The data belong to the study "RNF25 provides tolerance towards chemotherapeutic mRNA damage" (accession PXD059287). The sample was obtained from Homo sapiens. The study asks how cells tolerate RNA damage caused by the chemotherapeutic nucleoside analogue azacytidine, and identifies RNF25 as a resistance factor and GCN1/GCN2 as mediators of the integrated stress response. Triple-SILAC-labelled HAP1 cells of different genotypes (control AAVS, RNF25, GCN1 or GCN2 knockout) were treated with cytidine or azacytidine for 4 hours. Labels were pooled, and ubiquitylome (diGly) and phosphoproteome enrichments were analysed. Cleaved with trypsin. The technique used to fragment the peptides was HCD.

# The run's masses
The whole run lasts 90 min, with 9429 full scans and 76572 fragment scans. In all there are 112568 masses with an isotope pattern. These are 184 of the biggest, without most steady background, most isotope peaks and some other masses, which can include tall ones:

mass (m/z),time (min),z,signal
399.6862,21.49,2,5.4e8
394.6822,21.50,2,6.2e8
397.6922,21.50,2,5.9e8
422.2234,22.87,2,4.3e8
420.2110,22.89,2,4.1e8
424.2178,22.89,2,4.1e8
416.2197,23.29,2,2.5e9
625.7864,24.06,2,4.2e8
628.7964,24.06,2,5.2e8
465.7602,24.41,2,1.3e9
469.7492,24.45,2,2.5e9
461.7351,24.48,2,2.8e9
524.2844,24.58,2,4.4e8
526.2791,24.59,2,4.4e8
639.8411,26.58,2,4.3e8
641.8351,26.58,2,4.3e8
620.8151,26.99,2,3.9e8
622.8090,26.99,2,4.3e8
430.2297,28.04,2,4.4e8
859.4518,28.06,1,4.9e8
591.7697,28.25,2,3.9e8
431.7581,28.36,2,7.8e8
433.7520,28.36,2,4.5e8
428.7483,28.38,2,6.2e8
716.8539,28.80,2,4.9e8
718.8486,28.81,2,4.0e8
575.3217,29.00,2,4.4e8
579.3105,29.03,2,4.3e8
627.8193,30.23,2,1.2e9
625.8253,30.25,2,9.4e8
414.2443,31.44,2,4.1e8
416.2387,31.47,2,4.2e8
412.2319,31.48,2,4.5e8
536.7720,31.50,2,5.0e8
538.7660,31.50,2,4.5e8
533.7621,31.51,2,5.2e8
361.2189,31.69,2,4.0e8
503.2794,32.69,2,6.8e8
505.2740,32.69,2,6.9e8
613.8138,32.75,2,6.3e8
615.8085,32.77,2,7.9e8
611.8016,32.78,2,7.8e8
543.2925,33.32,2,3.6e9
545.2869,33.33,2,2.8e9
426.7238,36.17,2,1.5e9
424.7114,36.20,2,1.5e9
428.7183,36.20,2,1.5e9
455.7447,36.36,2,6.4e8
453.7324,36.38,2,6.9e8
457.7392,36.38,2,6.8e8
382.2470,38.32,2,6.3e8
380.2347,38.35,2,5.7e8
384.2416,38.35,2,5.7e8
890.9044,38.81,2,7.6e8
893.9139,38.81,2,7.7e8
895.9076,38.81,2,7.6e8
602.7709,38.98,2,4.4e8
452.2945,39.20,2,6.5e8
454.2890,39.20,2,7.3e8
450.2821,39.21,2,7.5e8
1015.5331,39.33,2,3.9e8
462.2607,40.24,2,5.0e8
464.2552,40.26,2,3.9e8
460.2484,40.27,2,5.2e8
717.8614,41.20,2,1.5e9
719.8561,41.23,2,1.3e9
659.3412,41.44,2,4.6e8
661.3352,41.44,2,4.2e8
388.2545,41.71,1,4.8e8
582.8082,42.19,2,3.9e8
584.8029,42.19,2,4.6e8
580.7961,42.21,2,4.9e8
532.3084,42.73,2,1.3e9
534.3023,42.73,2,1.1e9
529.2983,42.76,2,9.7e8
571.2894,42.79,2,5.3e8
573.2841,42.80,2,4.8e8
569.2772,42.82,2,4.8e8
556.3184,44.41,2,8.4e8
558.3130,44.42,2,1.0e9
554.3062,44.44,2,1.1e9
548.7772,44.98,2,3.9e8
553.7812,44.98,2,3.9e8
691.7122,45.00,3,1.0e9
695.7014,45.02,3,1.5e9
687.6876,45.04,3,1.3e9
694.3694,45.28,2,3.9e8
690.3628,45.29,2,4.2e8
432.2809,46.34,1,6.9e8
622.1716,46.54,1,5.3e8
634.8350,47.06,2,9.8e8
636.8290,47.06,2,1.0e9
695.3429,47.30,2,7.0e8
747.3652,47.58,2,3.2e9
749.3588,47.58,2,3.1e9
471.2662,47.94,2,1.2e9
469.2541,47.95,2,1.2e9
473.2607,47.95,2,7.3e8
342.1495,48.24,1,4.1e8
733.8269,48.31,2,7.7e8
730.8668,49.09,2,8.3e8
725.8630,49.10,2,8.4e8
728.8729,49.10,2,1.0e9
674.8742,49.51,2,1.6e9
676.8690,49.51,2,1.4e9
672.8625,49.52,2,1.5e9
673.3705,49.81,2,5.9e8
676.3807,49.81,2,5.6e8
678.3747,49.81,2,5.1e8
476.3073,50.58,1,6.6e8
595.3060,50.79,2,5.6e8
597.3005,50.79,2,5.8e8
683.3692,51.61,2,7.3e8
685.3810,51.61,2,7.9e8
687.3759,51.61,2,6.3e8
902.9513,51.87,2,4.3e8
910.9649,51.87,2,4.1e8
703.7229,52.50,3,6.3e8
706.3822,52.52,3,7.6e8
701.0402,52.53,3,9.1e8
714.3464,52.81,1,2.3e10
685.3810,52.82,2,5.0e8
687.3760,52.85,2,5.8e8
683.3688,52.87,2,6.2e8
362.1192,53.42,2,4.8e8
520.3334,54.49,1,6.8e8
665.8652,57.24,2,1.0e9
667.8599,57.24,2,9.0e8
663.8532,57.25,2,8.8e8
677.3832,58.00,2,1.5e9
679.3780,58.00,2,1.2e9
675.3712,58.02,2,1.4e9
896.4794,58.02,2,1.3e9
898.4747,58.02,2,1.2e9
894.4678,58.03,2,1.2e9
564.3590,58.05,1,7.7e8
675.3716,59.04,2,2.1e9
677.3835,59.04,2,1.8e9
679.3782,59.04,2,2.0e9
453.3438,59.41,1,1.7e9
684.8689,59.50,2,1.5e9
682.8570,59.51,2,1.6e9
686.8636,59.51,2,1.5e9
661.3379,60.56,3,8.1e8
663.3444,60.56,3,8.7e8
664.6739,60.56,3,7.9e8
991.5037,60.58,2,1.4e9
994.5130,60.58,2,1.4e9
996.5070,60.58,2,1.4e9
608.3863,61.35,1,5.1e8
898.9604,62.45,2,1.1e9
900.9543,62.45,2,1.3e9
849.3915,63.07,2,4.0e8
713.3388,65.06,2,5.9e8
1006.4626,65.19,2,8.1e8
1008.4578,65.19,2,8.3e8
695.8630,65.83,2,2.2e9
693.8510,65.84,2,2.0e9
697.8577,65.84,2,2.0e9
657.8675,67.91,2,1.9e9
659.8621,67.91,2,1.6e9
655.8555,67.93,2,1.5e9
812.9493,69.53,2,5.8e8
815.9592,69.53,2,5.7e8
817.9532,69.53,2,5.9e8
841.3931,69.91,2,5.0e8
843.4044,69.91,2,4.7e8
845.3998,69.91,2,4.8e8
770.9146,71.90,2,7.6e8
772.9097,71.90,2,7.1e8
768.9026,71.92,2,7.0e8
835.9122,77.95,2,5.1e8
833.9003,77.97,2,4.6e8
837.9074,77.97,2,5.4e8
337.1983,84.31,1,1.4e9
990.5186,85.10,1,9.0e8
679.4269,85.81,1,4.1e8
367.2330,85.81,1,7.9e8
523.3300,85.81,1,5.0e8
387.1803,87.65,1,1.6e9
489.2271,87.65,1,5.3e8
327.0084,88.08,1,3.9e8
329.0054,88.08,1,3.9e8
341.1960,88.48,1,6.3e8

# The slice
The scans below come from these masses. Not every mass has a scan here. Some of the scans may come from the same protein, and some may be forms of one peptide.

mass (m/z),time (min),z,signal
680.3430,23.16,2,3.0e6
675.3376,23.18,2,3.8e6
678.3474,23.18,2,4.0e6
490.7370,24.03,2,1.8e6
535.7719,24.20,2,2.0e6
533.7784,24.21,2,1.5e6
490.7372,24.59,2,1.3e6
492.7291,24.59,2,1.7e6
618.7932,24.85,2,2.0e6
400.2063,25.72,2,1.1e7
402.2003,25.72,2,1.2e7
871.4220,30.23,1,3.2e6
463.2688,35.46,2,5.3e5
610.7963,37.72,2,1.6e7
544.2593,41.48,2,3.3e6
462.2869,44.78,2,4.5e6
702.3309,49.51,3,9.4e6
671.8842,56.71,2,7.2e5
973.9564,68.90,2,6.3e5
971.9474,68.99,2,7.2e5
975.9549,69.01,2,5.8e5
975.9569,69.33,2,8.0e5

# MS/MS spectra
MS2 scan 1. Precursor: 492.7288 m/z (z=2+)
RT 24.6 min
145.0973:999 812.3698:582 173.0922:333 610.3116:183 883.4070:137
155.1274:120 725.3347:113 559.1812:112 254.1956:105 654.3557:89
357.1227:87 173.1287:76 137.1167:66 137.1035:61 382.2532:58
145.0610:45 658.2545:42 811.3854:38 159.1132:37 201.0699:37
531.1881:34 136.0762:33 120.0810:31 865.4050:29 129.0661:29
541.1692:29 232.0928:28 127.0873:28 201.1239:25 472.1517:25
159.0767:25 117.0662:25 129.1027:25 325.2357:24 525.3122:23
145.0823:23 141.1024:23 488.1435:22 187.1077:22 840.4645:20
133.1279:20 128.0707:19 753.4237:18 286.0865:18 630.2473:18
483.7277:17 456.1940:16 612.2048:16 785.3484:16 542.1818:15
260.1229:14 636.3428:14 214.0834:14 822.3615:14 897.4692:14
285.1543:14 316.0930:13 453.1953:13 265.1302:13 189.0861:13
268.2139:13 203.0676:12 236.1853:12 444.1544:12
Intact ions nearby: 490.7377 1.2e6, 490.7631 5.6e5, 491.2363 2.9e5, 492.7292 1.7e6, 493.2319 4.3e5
Marked peaks: 155.1274 [y1] | 254.1956 [y2] | 325.2357 [y3] | 382.2532 [y4] | 610.3116 [y5] | 725.3347 [y6] | 812.3698 [y7] | 883.4070 [y8] | 173.0922 [b2] | 260.1229 [b3] | 137.1167 [y1-18] | 236.1853 [y2-18] | 865.4050 [y8-18] | 145.0973 [a2] | 483.7277 [precursor-18(2+)] | 129.0661 [int(GA)] | 159.0767 [int(AS)] | 203.0676 [int(SD)] | 286.0865 [int(C[+125.0477]G)] | 357.1227 [int(C[+125.0477]GA)] | 456.1940 [int(C[+125.0477]GAV)] | 472.1517 [int(DC[+125.0477]GA)] | 488.1435 [int(SDC[+125.0477]G)]
Potential peptides: {"TASDC[+125.0477]GAVK[+8.0142]": 0.90}
From: Prosaposin (PSAP, P07602)

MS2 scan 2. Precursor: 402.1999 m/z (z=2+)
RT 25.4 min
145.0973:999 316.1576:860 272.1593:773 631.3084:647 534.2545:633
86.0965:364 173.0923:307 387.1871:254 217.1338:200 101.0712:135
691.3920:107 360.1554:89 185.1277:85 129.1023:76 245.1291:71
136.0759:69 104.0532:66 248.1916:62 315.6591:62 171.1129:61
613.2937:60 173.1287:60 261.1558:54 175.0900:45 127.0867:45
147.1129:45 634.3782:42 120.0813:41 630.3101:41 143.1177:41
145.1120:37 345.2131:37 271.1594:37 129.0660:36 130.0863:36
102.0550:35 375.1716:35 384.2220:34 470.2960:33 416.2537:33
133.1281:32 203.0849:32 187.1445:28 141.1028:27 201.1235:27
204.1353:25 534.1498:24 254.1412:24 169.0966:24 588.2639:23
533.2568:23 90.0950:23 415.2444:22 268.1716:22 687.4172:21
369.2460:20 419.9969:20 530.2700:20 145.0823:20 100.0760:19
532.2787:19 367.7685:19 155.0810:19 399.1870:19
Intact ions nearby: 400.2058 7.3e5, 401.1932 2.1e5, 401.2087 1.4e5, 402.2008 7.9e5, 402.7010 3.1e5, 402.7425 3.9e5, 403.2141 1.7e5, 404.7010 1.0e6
Marked peaks: 185.1277 [y1] | 272.1593 [y2] | 387.1871 [y3] | 534.2545 [y4] | 631.3084 [y5] | 316.1576 [y5(2+)] | 173.0923 [b2] | 613.2937 [y5-18] | 155.0810 [b2-18] | 145.0973 [a2] | 141.1028 [int(AP-28)] | 169.0966 [int(AP)] | 217.1338 [int(PF-28)] | 245.1291 [int(PF)] | 360.1554 [int(PFD)] | 120.0813 [immonium F]
Potential peptides: {"TAPFDSR[Label:13C(6)15N(4)]": 0.99}
From: Cytochrome c oxidase subunit 6B1 (COX6B1, P14854)

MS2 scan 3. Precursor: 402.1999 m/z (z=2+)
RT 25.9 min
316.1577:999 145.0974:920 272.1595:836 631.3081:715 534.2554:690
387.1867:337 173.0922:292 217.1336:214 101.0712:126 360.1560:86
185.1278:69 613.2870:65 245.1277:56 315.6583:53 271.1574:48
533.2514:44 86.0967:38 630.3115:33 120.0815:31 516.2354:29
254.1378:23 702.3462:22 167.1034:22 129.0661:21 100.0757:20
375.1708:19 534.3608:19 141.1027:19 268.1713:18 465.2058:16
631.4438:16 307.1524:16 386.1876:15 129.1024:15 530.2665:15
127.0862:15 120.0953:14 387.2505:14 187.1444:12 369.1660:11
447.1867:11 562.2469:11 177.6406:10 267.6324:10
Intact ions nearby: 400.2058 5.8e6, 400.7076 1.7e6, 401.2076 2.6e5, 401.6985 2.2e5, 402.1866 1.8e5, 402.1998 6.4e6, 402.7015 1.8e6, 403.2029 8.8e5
Same precursor as scan 2 and at about the same time. The peaks in common include that scan's b2, y1, y2, y3, y4, y5 and y5(2+).
Marked peaks: 185.1278 [y1] | 272.1595 [y2] | 387.1867 [y3] | 534.2554 [y4] | 267.6324 [y4(2+)] | 631.3081 [y5] | 316.1577 [y5(2+)] | 702.3462 [y6] | 173.0922 [b2] | 307.1524 [y5-18(2+)] | 145.0974 [a2] | 217.1336 [int(PF-28)] | 245.1277 [int(PF)] | 360.1560 [int(PFD)] | 447.1867 [int(PFDS)] | 120.0815 [immonium F]
Potential peptides: {"TAPFDSR[Label:13C(6)15N(4)]": 0.99}
From: Cytochrome c oxidase subunit 6B1 (COX6B1, P14854)

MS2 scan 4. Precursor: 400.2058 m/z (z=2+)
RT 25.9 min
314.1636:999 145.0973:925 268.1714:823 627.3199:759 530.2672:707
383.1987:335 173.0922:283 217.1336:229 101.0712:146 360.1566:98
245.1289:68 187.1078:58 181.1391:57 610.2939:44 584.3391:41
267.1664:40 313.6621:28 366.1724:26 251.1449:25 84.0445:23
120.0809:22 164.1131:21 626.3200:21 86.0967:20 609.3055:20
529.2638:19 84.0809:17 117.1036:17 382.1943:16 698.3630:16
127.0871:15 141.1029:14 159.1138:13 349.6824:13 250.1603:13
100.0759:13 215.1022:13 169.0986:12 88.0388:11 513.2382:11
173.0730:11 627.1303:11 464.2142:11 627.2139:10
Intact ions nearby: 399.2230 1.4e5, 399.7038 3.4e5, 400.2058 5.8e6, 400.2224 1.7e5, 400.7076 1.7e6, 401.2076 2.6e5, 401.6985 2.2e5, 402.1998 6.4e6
Compared with scan 2, the neutral mass is about 3.99 Da lighter. The peaks in common include that scan's b2. Moved by the same mass: that scan's y1 to 181.1391, y2 to 268.1714, y3 to 383.1987, y4 to 530.2672, y5 to 627.3199.
Marked peaks: 181.1391 [y1] | 268.1714 [y2] | 383.1987 [y3] | 530.2672 [y4] | 627.3199 [y5] | 314.1636 [y5(2+)] | 698.3630 [y6] | 349.6824 [y6(2+)] | 173.0922 [b2] | 164.1131 [y1-17] | 250.1603 [y2-18] | 251.1449 [y2-17] | 366.1724 [y3-17] | 513.2382 [y4-17] | 609.3055 [y5-18] | 610.2939 [y5-17] | 145.0973 [a2] | 141.1029 [int(AP-28)] | 169.0986 [int(AP)] | 217.1336 [int(PF-28)] | 245.1289 [int(PF)] | 360.1566 [int(PFD)] | 88.0388 [immonium D] | 120.0809 [immonium F]
Potential peptides: {"TAPFDSR[Label:13C(6)]": 0.99}
From: Cytochrome c oxidase subunit 6B1 (COX6B1, P14854)

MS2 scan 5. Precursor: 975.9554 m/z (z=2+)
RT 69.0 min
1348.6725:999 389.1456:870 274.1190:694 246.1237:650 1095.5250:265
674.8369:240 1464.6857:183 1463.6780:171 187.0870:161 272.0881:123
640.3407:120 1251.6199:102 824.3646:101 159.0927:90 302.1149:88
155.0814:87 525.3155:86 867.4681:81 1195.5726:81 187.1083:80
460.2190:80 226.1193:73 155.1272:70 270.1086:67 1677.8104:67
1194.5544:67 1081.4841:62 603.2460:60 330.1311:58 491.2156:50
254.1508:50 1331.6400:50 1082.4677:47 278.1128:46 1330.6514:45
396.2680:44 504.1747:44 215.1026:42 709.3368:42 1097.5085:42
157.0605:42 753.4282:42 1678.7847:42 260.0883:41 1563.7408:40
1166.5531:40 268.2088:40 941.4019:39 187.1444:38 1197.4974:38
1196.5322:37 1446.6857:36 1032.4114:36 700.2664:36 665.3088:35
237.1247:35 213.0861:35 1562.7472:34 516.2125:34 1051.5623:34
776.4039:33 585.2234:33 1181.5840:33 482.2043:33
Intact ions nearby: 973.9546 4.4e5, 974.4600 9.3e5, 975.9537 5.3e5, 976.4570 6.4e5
Marked peaks: 155.1272 [y1] | 268.2088 [y2] | 396.2680 [y3] | 525.3155 [y4] | 640.3407 [y5] | 753.4282 [y6] | 867.4681 [y7] | 1095.5250 [y8] | 1251.6199 [y10] | 1348.6725 [y11] | 674.8369 [y11(2+)] | 1463.6780 [y12] | 1562.7472 [y13] | 1677.8104 [y14] | 274.1190 [b2] | 389.1456 [b3] | 603.2460 [b5] | 1330.6514 [y11-18] | 1331.6400 [y11-17] | 1446.6857 [y12-17] | 585.2234 [b5-18] | 246.1237 [a2] | 155.0814 [int(PG)] | 187.1083 [int(DV-28)] | 213.0861 [int(DP)] | 215.1026 [int(DV)] | 254.1508 [int(PGV)] | 270.1086 [int(DPG)] | 302.1149 [int(WD)] | 330.1311 [int(DVD)] | 482.2043 [int(PGVC[+125.0477])] | 516.2125 [int(WDVD)] | 709.3368 [int(PGVC[+125.0477]NL)] | 159.0927 [immonium W] | 1464.6857 [y12 isotope] | 1563.7408 [y13 isotope]
Potential peptides: {"SWDVDPGVC[+125.0477]NLDEQLK[+8.0142]": 0.90}
From: Microtubule-associated protein 1S (MAP1S, Q66K74)

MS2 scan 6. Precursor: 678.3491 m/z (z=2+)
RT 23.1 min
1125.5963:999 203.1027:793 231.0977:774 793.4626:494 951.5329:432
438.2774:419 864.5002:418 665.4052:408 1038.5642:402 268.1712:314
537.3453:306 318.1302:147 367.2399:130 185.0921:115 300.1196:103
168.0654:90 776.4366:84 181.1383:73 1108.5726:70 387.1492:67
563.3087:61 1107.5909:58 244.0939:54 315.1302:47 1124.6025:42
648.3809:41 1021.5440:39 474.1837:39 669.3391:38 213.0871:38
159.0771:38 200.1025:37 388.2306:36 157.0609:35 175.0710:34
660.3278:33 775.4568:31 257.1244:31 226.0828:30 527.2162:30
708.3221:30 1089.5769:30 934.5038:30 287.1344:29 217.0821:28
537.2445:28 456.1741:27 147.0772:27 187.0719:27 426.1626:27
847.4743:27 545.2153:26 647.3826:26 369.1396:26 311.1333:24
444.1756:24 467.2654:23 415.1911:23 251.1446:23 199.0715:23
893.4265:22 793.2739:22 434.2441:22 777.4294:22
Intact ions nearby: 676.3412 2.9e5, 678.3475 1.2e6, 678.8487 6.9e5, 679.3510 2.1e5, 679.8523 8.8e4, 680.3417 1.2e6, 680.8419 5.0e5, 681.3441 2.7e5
Marked peaks: 181.1383 [y1] | 268.1712 [y2] | 367.2399 [y3] | 438.2774 [y4] | 537.3453 [y5] | 665.4052 [y6] | 793.4626 [y7] | 864.5002 [y8] | 951.5329 [y9] | 1038.5642 [y10] | 1125.5963 [y11] | 231.0977 [b2] | 318.1302 [b3] | 251.1446 [y2-17] | 648.3809 [y6-17] | 775.4568 [y7-18] | 776.4366 [y7-17] | 388.2306 [y7-18(2+)] | 847.4743 [y8-17] | 934.5038 [y9-17] | 467.2654 [y9-18(2+)] | 1021.5440 [y10-17] | 1107.5909 [y11-18] | 1108.5726 [y11-17] | 213.0871 [b2-18] | 300.1196 [b3-18] | 387.1492 [b4-18] | 474.1837 [b5-18] | 545.2153 [b6-18] | 203.1027 [a2] | 669.3391 [precursor-18(2+)] | 147.0772 [int(SS-28)] | 157.0609 [int(SS-18)] | 159.0771 [int(SA)] | 175.0710 [int(SS)] | 199.0715 [int(ES-18)] | 200.1025 [int(AQ)] | 217.0821 [int(ES)] | 257.1244 [int(QQ)] | 287.1344 [int(SAQ)] | 415.1911 [int(SAQQ)]
Potential peptides: {"TESSSAQQVAVSR[Label:13C(6)]": 0.99}
From: Bromodomain-containing protein 2 (BRD2, P25440)

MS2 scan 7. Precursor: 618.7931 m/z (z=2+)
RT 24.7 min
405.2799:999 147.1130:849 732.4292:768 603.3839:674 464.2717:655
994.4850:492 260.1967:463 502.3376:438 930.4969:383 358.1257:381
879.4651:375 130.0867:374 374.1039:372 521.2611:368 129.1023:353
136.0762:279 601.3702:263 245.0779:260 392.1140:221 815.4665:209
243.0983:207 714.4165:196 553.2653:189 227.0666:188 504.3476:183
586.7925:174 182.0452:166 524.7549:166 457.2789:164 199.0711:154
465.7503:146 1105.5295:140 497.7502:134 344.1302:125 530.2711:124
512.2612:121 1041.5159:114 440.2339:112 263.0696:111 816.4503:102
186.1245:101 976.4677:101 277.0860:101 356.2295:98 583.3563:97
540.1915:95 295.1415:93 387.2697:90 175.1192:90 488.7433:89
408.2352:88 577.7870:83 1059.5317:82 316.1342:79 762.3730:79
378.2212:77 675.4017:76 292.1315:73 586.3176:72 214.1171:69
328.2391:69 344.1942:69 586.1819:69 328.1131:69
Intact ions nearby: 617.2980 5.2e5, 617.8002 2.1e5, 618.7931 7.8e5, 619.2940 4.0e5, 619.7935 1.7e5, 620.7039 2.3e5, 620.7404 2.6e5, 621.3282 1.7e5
Marked peaks: 147.1130 [y1] | 260.1967 [y2] | 502.3376 [y3] | 603.3839 [y4] | 732.4292 [y5] | 879.4651 [y6] | 440.2339 [y6(2+)] | 994.4850 [y7] | 497.7502 [y7(2+)] | 243.0983 [b2] | 358.1257 [b3] | 129.1023 [y1-18] | 130.0867 [y1-17] | 714.4165 [y5-18] | 815.4665 [y6-64] | 408.2352 [y6-64(2+)] | 930.4969 [y7-64] | 976.4677 [y7-18] | 465.7503 [y7-64(2+)] | 488.7433 [y7-18(2+)] | 1059.5317 [y8-64] | 1105.5295 [y8-18] | 553.2653 [y8-18(2+)] | 586.7925 [precursor-64(2+)] | 227.0666 [int(ED-18)] | 245.0779 [int(ED)] | 263.0696 [int(DM[Oxidation])] | 277.0860 [int(M[Oxidation]E)] | 344.1942 [int(TK[GG])] | 356.2295 [int(K[GG]I)] | 374.1039 [int(EDM[Oxidation]-18)] | 392.1140 [int(EDM[Oxidation])] | 457.2789 [int(TK[GG]I)] | 586.3176 [int(ETK[GG]I)]
Potential peptides: {"[Acetyl]-AEDM[Oxidation]ETK[GG]IK": 0.99}
From: Cytochrome c oxidase subunit 6B1 (COX6B1, P14854)

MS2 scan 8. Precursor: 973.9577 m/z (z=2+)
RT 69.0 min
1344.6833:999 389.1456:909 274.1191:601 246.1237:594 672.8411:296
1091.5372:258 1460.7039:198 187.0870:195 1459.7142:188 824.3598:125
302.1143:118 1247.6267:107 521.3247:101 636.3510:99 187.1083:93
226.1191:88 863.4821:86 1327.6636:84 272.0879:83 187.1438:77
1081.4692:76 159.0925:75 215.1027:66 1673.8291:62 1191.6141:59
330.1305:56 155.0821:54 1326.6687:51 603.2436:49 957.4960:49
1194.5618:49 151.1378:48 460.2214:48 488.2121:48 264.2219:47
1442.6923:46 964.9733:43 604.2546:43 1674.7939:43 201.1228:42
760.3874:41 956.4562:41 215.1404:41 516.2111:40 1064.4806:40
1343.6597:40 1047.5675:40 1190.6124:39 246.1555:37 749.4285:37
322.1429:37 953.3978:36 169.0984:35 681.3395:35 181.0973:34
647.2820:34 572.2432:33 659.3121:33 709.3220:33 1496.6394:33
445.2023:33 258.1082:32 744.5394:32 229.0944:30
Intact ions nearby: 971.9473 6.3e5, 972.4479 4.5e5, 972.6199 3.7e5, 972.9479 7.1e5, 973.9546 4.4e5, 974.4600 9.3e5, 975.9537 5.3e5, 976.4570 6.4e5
Compared with scan 5, the neutral mass is about 4.00 Da lighter. Shared peaks include that scan's b2, b3 and b5. Shifted by that mass: scan 5's y4 to 521.3247, y5 to 636.3510, y6 to 749.4285, y7 to 863.4821, y8 to 1091.5372.
Marked peaks: 151.1378 [y1] | 264.2219 [y2] | 521.3247 [y4] | 636.3510 [y5] | 749.4285 [y6] | 863.4821 [y7] | 1091.5372 [y8] | 1190.6124 [y9] | 1247.6267 [y10] | 1344.6833 [y11] | 672.8411 [y11(2+)] | 1459.7142 [y12] | 1673.8291 [y14] | 274.1191 [b2] | 389.1456 [b3] | 488.2121 [b4] | 603.2436 [b5] | 1326.6687 [y11-18] | 1327.6636 [y11-17] | 1442.6923 [y12-17] | 246.1237 [a2] | 460.2214 [a4] | 155.0821 [int(PG)] | 187.1083 [int(DV-28)] | 215.1027 [int(DV)] | 258.1082 [int(EQ)] | 302.1143 [int(WD)] | 330.1305 [int(DVD)] | 516.2111 [int(WDVD)] | 159.0925 [immonium W]
Potential peptides: {"SWDVDPGVC[+125.0477]NLDEQLK[+4.0251]": 0.90}
From: Microtubule-associated protein 1S (MAP1S, Q66K74)

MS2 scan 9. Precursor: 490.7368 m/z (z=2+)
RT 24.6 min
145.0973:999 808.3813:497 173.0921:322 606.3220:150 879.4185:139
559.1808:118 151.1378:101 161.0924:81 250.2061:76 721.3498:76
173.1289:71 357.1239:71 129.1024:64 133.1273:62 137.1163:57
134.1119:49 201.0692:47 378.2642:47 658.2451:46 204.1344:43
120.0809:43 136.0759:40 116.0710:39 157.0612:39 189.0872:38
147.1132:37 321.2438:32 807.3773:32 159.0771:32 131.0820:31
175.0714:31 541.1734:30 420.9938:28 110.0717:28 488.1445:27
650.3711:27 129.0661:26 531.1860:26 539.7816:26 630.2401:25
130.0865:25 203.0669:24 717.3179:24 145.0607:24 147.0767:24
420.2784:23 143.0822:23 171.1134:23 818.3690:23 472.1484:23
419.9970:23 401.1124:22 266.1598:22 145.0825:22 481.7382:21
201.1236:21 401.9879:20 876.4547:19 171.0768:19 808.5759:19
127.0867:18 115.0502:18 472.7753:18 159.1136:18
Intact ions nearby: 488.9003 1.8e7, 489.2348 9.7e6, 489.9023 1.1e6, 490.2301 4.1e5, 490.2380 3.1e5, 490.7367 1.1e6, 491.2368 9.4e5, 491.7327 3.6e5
Against scan 1, this peptide measures about 3.98 Da lighter. Recurring here: that scan's b2. Moved by the same mass: scan 1's y1 to 151.1378, y2 to 250.2061, y3 to 321.2438, y4 to 378.2642, y5 to 606.3220.
Marked peaks: 151.1378 [y1] | 250.2061 [y2] | 321.2438 [y3] | 378.2642 [y4] | 606.3220 [y5] | 721.3498 [y6] | 808.3813 [y7] | 879.4185 [y8] | 173.0921 [b2] | 133.1273 [y1-18] | 134.1119 [y1-17] | 145.0973 [a2] | 129.0661 [int(GA)] | 131.0820 [int(AS-28)] | 159.0771 [int(AS)] | 171.1134 [int(AV)] | 175.0714 [int(SD-28)] | 203.0669 [int(SD)] | 357.1239 [int(C[+125.0477]GA)] | 401.1124 [int(DC[+125.0477]G)] | 472.1484 [int(DC[+125.0477]GA)] | 488.1445 [int(SDC[+125.0477]G)]
Potential peptides: {"TASDC[+125.0477]GAVK[+4.0251]": 0.90}
From: Prosaposin (PSAP, P07602)

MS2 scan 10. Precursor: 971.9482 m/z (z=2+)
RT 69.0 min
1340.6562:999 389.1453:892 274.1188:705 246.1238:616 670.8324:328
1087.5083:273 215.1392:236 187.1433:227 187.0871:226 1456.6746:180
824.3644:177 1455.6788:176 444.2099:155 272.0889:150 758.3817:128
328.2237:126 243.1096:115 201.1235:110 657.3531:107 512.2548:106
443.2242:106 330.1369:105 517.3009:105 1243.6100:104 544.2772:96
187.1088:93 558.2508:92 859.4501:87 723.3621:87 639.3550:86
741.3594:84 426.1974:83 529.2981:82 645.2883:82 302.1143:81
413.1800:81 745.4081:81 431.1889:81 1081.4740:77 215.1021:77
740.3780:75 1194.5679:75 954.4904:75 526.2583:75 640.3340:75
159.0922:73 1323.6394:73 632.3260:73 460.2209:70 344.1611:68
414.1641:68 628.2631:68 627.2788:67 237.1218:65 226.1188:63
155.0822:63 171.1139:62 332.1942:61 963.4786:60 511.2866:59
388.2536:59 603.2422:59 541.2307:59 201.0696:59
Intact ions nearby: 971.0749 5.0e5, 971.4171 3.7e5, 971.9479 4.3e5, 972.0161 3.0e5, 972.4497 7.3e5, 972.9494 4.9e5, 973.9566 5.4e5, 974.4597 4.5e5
Against scan 8, this peptide measures about 4.02 Da lighter. Shared peaks include that scan's b2, b3 and b5. Moved by the same mass: scan 8's y4 to 517.3009, y5 to 632.3260, y6 to 745.4081, y7 to 859.4501, y8 to 1087.5083.
Marked peaks: 388.2536 [y3] | 517.3009 [y4] | 632.3260 [y5] | 745.4081 [y6] | 859.4501 [y7] | 1087.5083 [y8] | 1243.6100 [y10] | 1340.6562 [y11] | 670.8324 [y11(2+)] | 1455.6788 [y12] | 274.1188 [b2] | 389.1453 [b3] | 603.2422 [b5] | 1323.6394 [y11-17] | 246.1238 [a2] | 155.0822 [int(PG)] | 187.1088 [int(DV-28)] | 215.1021 [int(DV)] | 302.1143 [int(WD)] | 159.0922 [immonium W] | 1456.6746 [y12 isotope]
Potential peptides: {"SWDVDPGVC[+125.0477]NLDEQLK": 0.90}
From: Microtubule-associated protein 1S (MAP1S, Q66K74)

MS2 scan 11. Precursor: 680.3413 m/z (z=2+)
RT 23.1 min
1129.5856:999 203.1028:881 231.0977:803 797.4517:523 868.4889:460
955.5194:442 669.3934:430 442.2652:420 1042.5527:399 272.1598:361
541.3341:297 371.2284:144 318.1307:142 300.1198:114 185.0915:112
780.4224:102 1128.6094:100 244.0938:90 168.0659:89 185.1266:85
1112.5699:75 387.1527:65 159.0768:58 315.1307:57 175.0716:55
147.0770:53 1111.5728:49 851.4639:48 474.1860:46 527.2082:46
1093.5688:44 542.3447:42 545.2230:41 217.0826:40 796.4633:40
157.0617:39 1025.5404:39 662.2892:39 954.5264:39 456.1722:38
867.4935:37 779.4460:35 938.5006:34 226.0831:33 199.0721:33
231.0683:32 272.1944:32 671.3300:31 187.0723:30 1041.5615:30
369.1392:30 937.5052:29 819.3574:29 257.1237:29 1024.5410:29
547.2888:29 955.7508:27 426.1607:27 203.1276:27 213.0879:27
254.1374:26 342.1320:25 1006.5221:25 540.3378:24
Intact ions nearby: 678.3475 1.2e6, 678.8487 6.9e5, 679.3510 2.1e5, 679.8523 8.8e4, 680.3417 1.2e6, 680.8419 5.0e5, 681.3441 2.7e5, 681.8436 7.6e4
Compared with scan 6, the neutral mass is about 3.98 Da heavier. Recurring here: scan 6's b2 and b3. Shifted by that mass: scan 6's y1 to 185.1266, y2 to 272.1598, y3 to 371.2284, y4 to 442.2652, y5 to 541.3341.
Marked peaks: 185.1266 [y1] | 272.1598 [y2] | 371.2284 [y3] | 442.2652 [y4] | 541.3341 [y5] | 669.3934 [y6] | 797.4517 [y7] | 868.4889 [y8] | 955.5194 [y9] | 1042.5527 [y10] | 1129.5856 [y11] | 231.0977 [b2] | 318.1307 [b3] | 779.4460 [y7-18] | 780.4224 [y7-17] | 851.4639 [y8-17] | 937.5052 [y9-18] | 938.5006 [y9-17] | 1024.5410 [y10-18] | 1111.5728 [y11-18] | 213.0879 [b2-18] | 300.1198 [b3-18] | 387.1527 [b4-18] | 474.1860 [b5-18] | 545.2230 [b6-18] | 203.1028 [a2] | 671.3300 [precursor-18(2+)] | 147.0770 [int(SS-28)] | 157.0617 [int(SS-18)] | 159.0768 [int(SA)] | 175.0716 [int(SS)] | 199.0721 [int(ES-18)] | 217.0826 [int(ES)] | 257.1237 [int(QQ)]
Potential peptides: {"TESSSAQQVAVSR[Label:13C(6)15N(4)]": 0.99}
From: Bromodomain-containing protein 2 (BRD2, P25440)

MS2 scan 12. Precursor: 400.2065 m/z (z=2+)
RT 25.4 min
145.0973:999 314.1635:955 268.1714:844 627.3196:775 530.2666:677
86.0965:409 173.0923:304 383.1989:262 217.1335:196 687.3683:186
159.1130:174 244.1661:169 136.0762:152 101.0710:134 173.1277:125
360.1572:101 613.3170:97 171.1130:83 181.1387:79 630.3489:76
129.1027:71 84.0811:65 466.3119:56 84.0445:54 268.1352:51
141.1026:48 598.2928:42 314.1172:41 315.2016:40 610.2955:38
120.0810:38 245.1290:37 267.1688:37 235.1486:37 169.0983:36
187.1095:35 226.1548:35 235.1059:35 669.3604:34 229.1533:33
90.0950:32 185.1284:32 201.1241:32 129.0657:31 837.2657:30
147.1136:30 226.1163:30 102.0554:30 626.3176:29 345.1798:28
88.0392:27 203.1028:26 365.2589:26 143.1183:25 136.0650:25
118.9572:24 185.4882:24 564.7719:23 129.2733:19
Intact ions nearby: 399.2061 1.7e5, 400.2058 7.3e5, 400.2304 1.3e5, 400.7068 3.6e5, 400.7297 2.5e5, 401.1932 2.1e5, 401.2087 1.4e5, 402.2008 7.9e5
The same precursor as scan 4 and at about the same time. Recurring here: that scan's b2, y1, y2, y3, y4, y5 and y5(2+).
Marked peaks: 181.1387 [y1] | 268.1714 [y2] | 383.1989 [y3] | 530.2666 [y4] | 627.3196 [y5] | 314.1635 [y5(2+)] | 173.0923 [b2] | 610.2955 [y5-17] | 145.0973 [a2] | 141.1026 [int(AP-28)] | 169.0983 [int(AP)] | 217.1335 [int(PF-28)] | 245.1290 [int(PF)] | 360.1572 [int(PFD)] | 88.0392 [immonium D] | 120.0810 [immonium F]
Potential peptides: {"TAPFDSR[Label:13C(6)]": 0.99}
From: Cytochrome c oxidase subunit 6B1 (COX6B1, P14854)

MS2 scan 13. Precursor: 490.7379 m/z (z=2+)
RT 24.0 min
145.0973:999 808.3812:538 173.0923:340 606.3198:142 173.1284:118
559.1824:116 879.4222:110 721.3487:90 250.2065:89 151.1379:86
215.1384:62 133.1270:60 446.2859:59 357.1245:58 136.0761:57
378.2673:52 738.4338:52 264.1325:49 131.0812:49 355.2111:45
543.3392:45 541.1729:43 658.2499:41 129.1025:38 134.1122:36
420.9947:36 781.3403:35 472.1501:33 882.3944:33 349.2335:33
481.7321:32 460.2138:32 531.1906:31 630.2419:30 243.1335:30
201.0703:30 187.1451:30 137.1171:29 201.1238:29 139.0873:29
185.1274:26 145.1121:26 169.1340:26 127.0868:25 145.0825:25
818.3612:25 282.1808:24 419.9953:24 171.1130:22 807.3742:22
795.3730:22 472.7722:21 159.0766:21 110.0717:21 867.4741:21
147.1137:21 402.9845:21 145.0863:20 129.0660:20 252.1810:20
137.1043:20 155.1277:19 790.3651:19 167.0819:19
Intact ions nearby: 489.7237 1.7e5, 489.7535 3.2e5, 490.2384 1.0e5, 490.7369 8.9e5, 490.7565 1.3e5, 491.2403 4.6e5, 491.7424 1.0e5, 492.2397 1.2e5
The same precursor as scan 9. The peaks in common include scan 9's b2, y1, y2, y4, y5, y6, y7 and y8.
Marked peaks: 151.1379 [y1] | 250.2065 [y2] | 378.2673 [y4] | 606.3198 [y5] | 721.3487 [y6] | 808.3812 [y7] | 879.4222 [y8] | 173.0923 [b2] | 133.1270 [y1-18] | 134.1122 [y1-17] | 790.3651 [y7-18] | 145.0973 [a2] | 481.7321 [precursor-18(2+)] | 129.0660 [int(GA)] | 131.0812 [int(AS-28)] | 159.0766 [int(AS)] | 171.1130 [int(AV)] | 357.1245 [int(C[+125.0477]GA)] | 472.1501 [int(DC[+125.0477]GA)]
Potential peptides: {"TASDC[+125.0477]GAVK[+4.0251]": 0.90}
From: Prosaposin (PSAP, P07602)

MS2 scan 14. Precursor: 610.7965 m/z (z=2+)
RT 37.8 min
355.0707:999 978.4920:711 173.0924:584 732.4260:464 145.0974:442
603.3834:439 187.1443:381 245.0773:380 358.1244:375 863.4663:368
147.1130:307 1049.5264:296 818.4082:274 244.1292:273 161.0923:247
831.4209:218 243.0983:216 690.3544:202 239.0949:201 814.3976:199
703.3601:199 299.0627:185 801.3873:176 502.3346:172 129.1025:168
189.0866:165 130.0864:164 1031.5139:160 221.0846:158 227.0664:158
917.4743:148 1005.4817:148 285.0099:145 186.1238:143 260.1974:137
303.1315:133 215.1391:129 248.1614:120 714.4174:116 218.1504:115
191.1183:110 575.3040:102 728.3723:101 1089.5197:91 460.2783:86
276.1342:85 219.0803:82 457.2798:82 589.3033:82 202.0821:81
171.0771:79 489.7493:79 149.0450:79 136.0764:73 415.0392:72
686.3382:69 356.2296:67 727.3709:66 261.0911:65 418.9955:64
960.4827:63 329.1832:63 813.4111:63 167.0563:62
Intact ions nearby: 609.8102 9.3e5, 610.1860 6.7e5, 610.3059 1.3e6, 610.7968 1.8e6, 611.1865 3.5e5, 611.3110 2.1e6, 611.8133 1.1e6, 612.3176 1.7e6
Relative to scan 7, this peptide measures about 15.99 Da lighter. Recurring here: that scan's b2, b3, y1, y2, y3, y4 and y5. Moved by the same mass, divided by the ion's charge: scan 7's y6 to 863.4663, y7 to 978.4920, y7(2+) to 489.7493.
Marked peaks: 147.1130 [y1] | 260.1974 [y2] | 502.3346 [y3] | 603.3834 [y4] | 732.4260 [y5] | 863.4663 [y6] | 978.4920 [y7] | 489.7493 [y7(2+)] | 243.0983 [b2] | 358.1244 [b3] | 129.1025 [y1-18] | 130.0864 [y1-17] | 714.4174 [y5-18] | 960.4827 [y7-18] | 1089.5197 [y8-18] | 457.2798 [int(TK[GG]I)]
Potential peptides: {"[Acetyl]-AEDMETK[GG]IK": 0.99}
From: Cytochrome c oxidase subunit 6B1 (COX6B1, P14854)

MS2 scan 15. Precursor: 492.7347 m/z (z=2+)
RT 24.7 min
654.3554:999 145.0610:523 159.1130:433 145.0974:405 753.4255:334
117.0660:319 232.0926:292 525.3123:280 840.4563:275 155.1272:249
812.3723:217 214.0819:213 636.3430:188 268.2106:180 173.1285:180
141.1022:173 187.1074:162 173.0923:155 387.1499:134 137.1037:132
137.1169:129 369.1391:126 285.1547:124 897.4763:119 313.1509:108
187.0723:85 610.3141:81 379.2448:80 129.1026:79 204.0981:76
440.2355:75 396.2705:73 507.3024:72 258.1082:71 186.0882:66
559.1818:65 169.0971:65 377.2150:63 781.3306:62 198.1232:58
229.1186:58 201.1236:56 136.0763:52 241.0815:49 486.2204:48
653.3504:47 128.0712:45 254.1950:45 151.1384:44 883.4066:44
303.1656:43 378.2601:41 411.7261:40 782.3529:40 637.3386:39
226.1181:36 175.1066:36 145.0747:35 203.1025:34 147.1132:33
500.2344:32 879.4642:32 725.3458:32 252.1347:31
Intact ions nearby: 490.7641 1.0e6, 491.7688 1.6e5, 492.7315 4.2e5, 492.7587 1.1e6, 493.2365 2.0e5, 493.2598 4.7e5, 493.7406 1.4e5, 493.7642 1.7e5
Same precursor as scan 1 and at about the same time. Recurring here: scan 1's b2, y1, y2, y5, y6, y7 and y8.
Marked peaks: 155.1272 [y1] | 254.1950 [y2] | 610.3141 [y5] | 725.3458 [y6] | 812.3723 [y7] | 883.4066 [y8] | 173.0923 [b2] | 137.1169 [y1-18] | 145.0974 [a2]
Potential peptides: {"TASDC[+125.0477]GAVK[+8.0142]": 0.80}
From: Prosaposin (PSAP, P07602), if the peptide is right

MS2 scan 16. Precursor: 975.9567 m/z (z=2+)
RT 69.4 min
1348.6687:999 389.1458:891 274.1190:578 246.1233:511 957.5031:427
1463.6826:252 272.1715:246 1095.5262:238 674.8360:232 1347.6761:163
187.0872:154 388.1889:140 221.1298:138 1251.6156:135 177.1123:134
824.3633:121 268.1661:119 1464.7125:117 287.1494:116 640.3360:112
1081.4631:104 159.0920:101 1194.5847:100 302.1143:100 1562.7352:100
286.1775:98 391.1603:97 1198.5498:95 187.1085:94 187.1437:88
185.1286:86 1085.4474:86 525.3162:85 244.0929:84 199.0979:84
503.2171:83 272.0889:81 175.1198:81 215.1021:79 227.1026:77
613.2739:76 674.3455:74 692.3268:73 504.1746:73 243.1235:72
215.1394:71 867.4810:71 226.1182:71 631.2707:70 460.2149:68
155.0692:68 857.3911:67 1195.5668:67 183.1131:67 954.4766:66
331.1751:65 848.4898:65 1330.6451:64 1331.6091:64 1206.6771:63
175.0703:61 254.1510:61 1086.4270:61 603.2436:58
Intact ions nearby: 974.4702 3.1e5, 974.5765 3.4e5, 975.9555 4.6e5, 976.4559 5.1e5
The same precursor as scan 5 and at about the same time. Recurring here: scan 5's y5, y7, y8, y10, y11, y11(2+), y12 and y13.
Marked peaks: 525.3162 [y4] | 640.3360 [y5] | 867.4810 [y7] | 1095.5262 [y8] | 1194.5847 [y9] | 1251.6156 [y10] | 1348.6687 [y11] | 674.8360 [y11(2+)] | 1463.6826 [y12] | 1562.7352 [y13] | 274.1190 [b2] | 389.1458 [b3] | 603.2436 [b5] | 1330.6451 [y11-18] | 246.1233 [a2] | 187.1085 [int(DV-28)] | 215.1021 [int(DV)] | 254.1510 [int(PGV)] | 302.1143 [int(WD)] | 159.0920 [immonium W]
Potential peptides: {"SWDVDPGVC[+125.0477]NLDEQLK[+8.0142]": 0.90}
From: Microtubule-associated protein 1S (MAP1S, Q66K74)

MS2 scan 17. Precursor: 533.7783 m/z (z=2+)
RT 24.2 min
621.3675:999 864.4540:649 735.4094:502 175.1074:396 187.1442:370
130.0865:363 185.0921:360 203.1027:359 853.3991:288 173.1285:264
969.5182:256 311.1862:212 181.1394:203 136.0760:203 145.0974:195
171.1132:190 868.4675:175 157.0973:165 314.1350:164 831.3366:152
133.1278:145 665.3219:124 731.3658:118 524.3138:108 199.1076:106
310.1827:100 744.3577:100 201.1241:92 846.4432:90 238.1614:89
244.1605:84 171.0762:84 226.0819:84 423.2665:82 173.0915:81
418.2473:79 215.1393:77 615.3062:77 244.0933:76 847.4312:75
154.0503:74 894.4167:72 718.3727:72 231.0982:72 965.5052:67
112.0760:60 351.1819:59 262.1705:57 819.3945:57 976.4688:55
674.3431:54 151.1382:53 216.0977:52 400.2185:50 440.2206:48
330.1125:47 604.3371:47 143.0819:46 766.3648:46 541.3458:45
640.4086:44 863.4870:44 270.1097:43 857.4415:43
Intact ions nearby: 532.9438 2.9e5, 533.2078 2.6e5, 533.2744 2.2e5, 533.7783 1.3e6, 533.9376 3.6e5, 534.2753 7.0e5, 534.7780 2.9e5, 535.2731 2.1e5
Marked peaks: 181.1394 [y1] | 310.1827 [y2] | 423.2665 [y3] | 524.3138 [y4] | 621.3675 [y5] | 311.1862 [y5(2+)] | 735.4094 [y6] | 864.4540 [y7] | 965.5052 [y8] | 203.1027 [b2] | 604.3371 [y5-17] | 846.4432 [y7-18] | 847.4312 [y7-17] | 185.0921 [b2-18] | 314.1350 [b3-18] | 175.1074 [a2] | 171.1132 [int(PT-28)] | 187.1442 [int(TL-28)] | 199.1076 [int(PT)] | 215.1393 [int(TL)] | 216.0977 [int(EN-28)] | 226.0819 [int(EN-18)] | 231.0982 [int(TE)] | 244.0933 [int(EN)]
Potential peptides: {"TTENPTLER[Label:13C(6)]": 0.99}
From: Zinc finger FYVE domain-containing protein 26 (ZFYVE26, Q68DK2)

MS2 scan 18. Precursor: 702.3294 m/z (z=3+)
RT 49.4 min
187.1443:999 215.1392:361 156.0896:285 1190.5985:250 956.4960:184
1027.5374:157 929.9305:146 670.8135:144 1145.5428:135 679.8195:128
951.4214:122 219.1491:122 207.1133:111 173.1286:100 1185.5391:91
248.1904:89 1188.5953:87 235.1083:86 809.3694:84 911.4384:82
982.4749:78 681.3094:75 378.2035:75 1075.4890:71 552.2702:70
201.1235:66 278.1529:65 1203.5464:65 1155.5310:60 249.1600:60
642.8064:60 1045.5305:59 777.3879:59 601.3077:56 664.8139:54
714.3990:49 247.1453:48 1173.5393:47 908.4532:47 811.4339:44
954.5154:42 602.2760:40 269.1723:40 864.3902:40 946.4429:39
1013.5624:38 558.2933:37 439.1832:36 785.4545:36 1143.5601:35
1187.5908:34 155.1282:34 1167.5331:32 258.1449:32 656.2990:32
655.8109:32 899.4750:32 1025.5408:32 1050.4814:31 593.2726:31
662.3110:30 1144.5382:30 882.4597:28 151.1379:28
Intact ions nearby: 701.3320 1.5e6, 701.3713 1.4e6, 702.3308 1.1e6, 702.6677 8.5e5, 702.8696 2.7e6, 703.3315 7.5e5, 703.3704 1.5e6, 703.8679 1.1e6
Marked peaks: 864.3902 [y6] | 951.4214 [y7] | 1050.4814 [y8] | 929.9305 [y15(2+)] | 247.1453 [b2] | 219.1491 [a2]
Potential peptides: {"VFPPDEIEQVSNKDDMK[GG]": 0.50, "VFPPDEIEQVSNK[GG]DDMK": 0.40}
From: Mitochondrial carrier homolog 1 (MTCH1, Q9NZJ7)

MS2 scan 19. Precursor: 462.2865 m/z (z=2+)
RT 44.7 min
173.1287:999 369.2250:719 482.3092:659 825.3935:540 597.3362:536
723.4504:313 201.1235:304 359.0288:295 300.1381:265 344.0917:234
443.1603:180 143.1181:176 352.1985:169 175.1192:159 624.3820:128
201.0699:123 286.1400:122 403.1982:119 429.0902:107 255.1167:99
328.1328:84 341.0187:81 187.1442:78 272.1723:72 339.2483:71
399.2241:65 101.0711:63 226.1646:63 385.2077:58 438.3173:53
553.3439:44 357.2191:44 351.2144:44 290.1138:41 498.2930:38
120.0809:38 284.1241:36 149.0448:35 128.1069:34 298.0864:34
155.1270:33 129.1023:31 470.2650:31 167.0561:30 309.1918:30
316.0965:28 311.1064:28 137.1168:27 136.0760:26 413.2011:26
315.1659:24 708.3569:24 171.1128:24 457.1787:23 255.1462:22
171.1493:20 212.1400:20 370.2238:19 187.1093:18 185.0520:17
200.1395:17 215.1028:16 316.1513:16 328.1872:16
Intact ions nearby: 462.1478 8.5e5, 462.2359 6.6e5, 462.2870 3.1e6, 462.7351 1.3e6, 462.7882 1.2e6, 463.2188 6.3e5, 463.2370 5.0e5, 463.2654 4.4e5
Marked peaks: 175.1192 [y1] | 272.1723 [y2] | 369.2250 [y3] | 482.3092 [y4] | 723.4504 [y6] | 201.1235 [b2] | 255.1462 [y2-17] | 351.2144 [y3-18] | 352.1985 [y3-17] | 173.1287 [a2] | 101.0711 [immonium Q]
Potential peptides: {"SLQLLPPR": 0.98}
From: Isoform 4 of Ral GTPase-activating protein subunit alpha-1 (RALGAPA1, Q6GYQ0-4)

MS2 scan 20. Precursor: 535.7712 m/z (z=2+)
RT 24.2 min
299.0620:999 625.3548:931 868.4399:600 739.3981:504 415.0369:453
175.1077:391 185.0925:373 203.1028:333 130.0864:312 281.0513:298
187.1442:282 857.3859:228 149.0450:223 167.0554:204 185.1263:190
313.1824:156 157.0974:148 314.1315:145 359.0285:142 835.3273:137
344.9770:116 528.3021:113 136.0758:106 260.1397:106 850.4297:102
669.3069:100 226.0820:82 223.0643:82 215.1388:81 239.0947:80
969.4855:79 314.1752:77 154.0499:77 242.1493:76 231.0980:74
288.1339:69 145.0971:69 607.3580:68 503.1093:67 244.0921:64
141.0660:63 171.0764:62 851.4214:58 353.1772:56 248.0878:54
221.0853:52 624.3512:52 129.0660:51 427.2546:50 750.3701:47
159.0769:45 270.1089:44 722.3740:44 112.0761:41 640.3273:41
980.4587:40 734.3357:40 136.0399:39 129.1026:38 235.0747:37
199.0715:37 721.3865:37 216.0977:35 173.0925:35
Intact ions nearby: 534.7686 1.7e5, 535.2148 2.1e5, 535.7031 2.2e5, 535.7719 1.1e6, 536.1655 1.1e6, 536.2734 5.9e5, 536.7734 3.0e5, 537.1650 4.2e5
Against scan 17, this peptide measures about 3.99 Da heavier. Shared peaks include scan 17's b2. Moved by the same mass, divided by the ion's charge: that scan's y1 to 185.1263, y3 to 427.2546, y4 to 528.3021, y5 to 625.3548, y5(2+) to 313.1824.
Marked peaks: 185.1263 [y1] | 427.2546 [y3] | 528.3021 [y4] | 625.3548 [y5] | 313.1824 [y5(2+)] | 739.3981 [y6] | 868.4399 [y7] | 969.4855 [y8] | 203.1028 [b2] | 721.3865 [y6-18] | 722.3740 [y6-17] | 850.4297 [y7-18] | 851.4214 [y7-17] | 185.0925 [b2-18] | 314.1315 [b3-18] | 175.1077 [a2] | 187.1442 [int(TL-28)] | 215.1388 [int(TL)] | 216.0977 [int(EN-28)] | 226.0820 [int(EN-18)] | 231.0980 [int(TE)] | 244.0921 [int(EN)]
Potential peptides: {"TTENPTLER[Label:13C(6)15N(4)]": 0.99}
From: Zinc finger FYVE domain-containing protein 26 (ZFYVE26, Q68DK2)

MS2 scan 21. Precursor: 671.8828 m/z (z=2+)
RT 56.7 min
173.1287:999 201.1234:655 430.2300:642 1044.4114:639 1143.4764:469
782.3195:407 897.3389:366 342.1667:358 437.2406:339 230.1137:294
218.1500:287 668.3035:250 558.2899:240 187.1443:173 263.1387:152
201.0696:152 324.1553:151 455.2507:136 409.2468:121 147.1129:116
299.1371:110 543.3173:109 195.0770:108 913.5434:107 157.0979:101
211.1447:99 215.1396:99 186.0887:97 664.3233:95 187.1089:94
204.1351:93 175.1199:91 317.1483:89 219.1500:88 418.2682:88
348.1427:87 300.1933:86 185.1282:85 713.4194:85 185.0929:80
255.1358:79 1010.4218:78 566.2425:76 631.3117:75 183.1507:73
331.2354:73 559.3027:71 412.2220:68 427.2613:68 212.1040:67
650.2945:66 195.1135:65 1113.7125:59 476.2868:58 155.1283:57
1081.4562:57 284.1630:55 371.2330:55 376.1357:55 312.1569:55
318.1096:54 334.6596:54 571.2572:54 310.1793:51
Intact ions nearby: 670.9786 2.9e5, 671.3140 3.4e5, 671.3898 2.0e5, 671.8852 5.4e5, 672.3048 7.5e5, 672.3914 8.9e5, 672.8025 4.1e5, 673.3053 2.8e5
Marked peaks: 147.1129 [y1] | 204.1351 [y2] | 543.3173 [y5] | 713.4194 [y7] | 230.1137 [b2] | 317.1483 [b3] | 430.2300 [b4] | 913.5434 [b9] | 187.1089 [y2-17] | 212.1040 [b2-18] | 299.1371 [b3-18] | 412.2220 [b4-18]
Potential peptides: {"TQSLSLAVIPEGK": 0.99}
From: Zinc finger FYVE domain-containing protein 26 (ZFYVE26, Q68DK2)

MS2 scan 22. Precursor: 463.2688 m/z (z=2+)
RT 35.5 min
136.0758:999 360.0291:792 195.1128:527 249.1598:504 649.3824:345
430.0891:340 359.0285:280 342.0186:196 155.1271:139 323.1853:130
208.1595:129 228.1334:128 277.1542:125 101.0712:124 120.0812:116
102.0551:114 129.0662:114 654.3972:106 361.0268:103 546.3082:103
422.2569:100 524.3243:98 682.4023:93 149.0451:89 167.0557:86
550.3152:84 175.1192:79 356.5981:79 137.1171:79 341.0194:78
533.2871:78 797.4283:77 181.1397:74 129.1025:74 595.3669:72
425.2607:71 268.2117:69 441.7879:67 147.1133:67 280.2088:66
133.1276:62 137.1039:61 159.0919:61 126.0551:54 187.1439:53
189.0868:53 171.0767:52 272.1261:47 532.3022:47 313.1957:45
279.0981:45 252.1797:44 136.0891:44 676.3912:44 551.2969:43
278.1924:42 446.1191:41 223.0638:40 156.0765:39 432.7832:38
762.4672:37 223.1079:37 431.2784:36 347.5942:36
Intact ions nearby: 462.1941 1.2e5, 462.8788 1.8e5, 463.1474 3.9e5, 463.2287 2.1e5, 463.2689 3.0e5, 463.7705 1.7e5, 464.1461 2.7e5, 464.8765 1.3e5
Marked peaks: 208.1595 [y2] | 323.1853 [y3] | 422.2569 [y4] | 550.3152 [y5] | 649.3824 [y6] | 762.4672 [y7] | 277.1542 [b2] | 133.1276 [y1-18] | 532.3022 [y5-18] | 533.2871 [y5-17] | 249.1598 [a2] | 272.1261 [int(VDG)] | 101.0712 [immonium Q] | 136.0758 [immonium Y]
Potential peptides: {"YIVQVDGK[Label:2H(4)]": 0.99}
From: Mitochondrial carrier homolog 1 (MTCH1, Q9NZJ7)

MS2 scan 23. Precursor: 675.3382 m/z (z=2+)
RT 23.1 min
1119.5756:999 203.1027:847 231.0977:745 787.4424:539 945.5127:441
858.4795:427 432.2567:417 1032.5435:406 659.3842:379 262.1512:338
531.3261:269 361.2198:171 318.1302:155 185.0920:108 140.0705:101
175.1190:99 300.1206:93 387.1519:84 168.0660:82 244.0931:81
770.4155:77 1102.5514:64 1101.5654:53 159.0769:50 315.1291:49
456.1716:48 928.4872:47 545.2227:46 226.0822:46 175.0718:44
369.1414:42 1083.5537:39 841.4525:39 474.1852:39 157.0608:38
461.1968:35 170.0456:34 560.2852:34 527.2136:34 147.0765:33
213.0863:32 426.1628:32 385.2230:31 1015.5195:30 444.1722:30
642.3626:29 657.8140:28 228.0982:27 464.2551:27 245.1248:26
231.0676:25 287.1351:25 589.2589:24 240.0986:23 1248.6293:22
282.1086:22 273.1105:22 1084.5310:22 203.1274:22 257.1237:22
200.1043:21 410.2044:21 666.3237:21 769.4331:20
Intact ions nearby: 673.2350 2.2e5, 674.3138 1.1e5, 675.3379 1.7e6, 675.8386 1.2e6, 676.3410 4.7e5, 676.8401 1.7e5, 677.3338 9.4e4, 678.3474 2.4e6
Compared with scan 6, this peptide measures about 6.02 Da lighter. Recurring here: scan 6's b2 and b3. Shifted by that mass: that scan's y1 to 175.1190, y2 to 262.1512, y3 to 361.2198, y4 to 432.2567, y5 to 531.3261.
Marked peaks: 175.1190 [y1] | 262.1512 [y2] | 361.2198 [y3] | 432.2567 [y4] | 531.3261 [y5] | 659.3842 [y6] | 787.4424 [y7] | 858.4795 [y8] | 945.5127 [y9] | 1032.5435 [y10] | 1119.5756 [y11] | 1248.6293 [y12] | 231.0977 [b2] | 318.1302 [b3] | 245.1248 [y2-17] | 642.3626 [y6-17] | 769.4331 [y7-18] | 770.4155 [y7-17] | 385.2230 [y7-18(2+)] | 841.4525 [y8-17] | 928.4872 [y9-17] | 464.2551 [y9-18(2+)] | 1015.5195 [y10-17] | 1101.5654 [y11-18] | 1102.5514 [y11-17] | 213.0863 [b2-18] | 300.1206 [b3-18] | 387.1519 [b4-18] | 474.1852 [b5-18] | 545.2227 [b6-18] | 203.1027 [a2] | 147.0765 [int(SS-28)] | 157.0608 [int(SS-18)] | 159.0769 [int(SA)] | 175.0718 [int(SS)] | 200.1043 [int(AQ)] | 257.1237 [int(QQ)] | 287.1351 [int(SAQ)]
Potential peptides: {"TESSSAQQVAVSR": 0.99}
From: Bromodomain-containing protein 2 (BRD2, P25440)

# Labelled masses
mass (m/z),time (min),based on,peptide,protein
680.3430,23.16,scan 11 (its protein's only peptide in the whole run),TESSSAQQVAVSR[Label:13C(6)15N(4)],BRD2 (rests on one peptide)
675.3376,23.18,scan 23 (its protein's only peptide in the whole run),TESSSAQQVAVSR,BRD2 (rests on one peptide)
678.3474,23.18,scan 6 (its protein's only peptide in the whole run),TESSSAQQVAVSR[Label:13C(6)],BRD2 (rests on one peptide)
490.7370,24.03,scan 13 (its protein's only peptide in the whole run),TASDC[+125.0477]GAVK[+4.0251],PSAP (rests on one peptide)
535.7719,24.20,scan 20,TTENPTLER[Label:13C(6)15N(4)],ZFYVE26
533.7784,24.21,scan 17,TTENPTLER[Label:13C(6)],ZFYVE26
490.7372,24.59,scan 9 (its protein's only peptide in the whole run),TASDC[+125.0477]GAVK[+4.0251],PSAP (rests on one peptide)
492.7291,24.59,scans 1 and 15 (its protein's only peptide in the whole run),TASDC[+125.0477]GAVK[+8.0142],PSAP (rests on one peptide)
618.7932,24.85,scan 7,[Acetyl]-AEDM[Oxidation]ETK[GG]IK,COX6B1
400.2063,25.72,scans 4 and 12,TAPFDSR[Label:13C(6)],COX6B1
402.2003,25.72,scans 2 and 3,TAPFDSR[Label:13C(6)15N(4)],COX6B1
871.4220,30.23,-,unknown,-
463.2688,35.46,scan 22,YIVQVDGK[Label:2H(4)],MTCH1
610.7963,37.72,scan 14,[Acetyl]-AEDMETK[GG]IK,COX6B1
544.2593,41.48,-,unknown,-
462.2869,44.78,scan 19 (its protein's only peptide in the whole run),SLQLLPPR,RALGAPA1 (rests on one peptide)
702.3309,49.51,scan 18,VFPPDEIEQVSNKDDMK[GG] (site uncertain),MTCH1
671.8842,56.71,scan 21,TQSLSLAVIPEGK,ZFYVE26
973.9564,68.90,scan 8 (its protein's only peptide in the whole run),SWDVDPGVC[+125.0477]NLDEQLK[+4.0251],MAP1S (rests on one peptide)
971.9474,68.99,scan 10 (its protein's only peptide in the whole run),SWDVDPGVC[+125.0477]NLDEQLK,MAP1S (rests on one peptide)
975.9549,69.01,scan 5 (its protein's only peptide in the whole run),SWDVDPGVC[+125.0477]NLDEQLK[+8.0142],MAP1S (rests on one peptide)
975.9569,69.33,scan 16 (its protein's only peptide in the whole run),SWDVDPGVC[+125.0477]NLDEQLK[+8.0142],MAP1S (rests on one peptide)

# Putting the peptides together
- Scans 2, 3, 4, 7, 12 and 14: 2 peptides of Cytochrome c oxidase subunit 6B1 (COX6B1, P14854). These scans cover residues 2-10 and 14-20 of its 86 residues.
- Scans 17, 20 and 21: 2 peptides of Zinc finger FYVE domain-containing protein 26 (ZFYVE26, Q68DK2). These scans cover residues 1278-1286 and 2141-2153 of its 2539 residues.
- Scans 18 and 22: 2 peptides of Mitochondrial carrier homolog 1 (MTCH1, Q9NZJ7). These scans cover residues 138-145 and 172-188 of its 389 residues.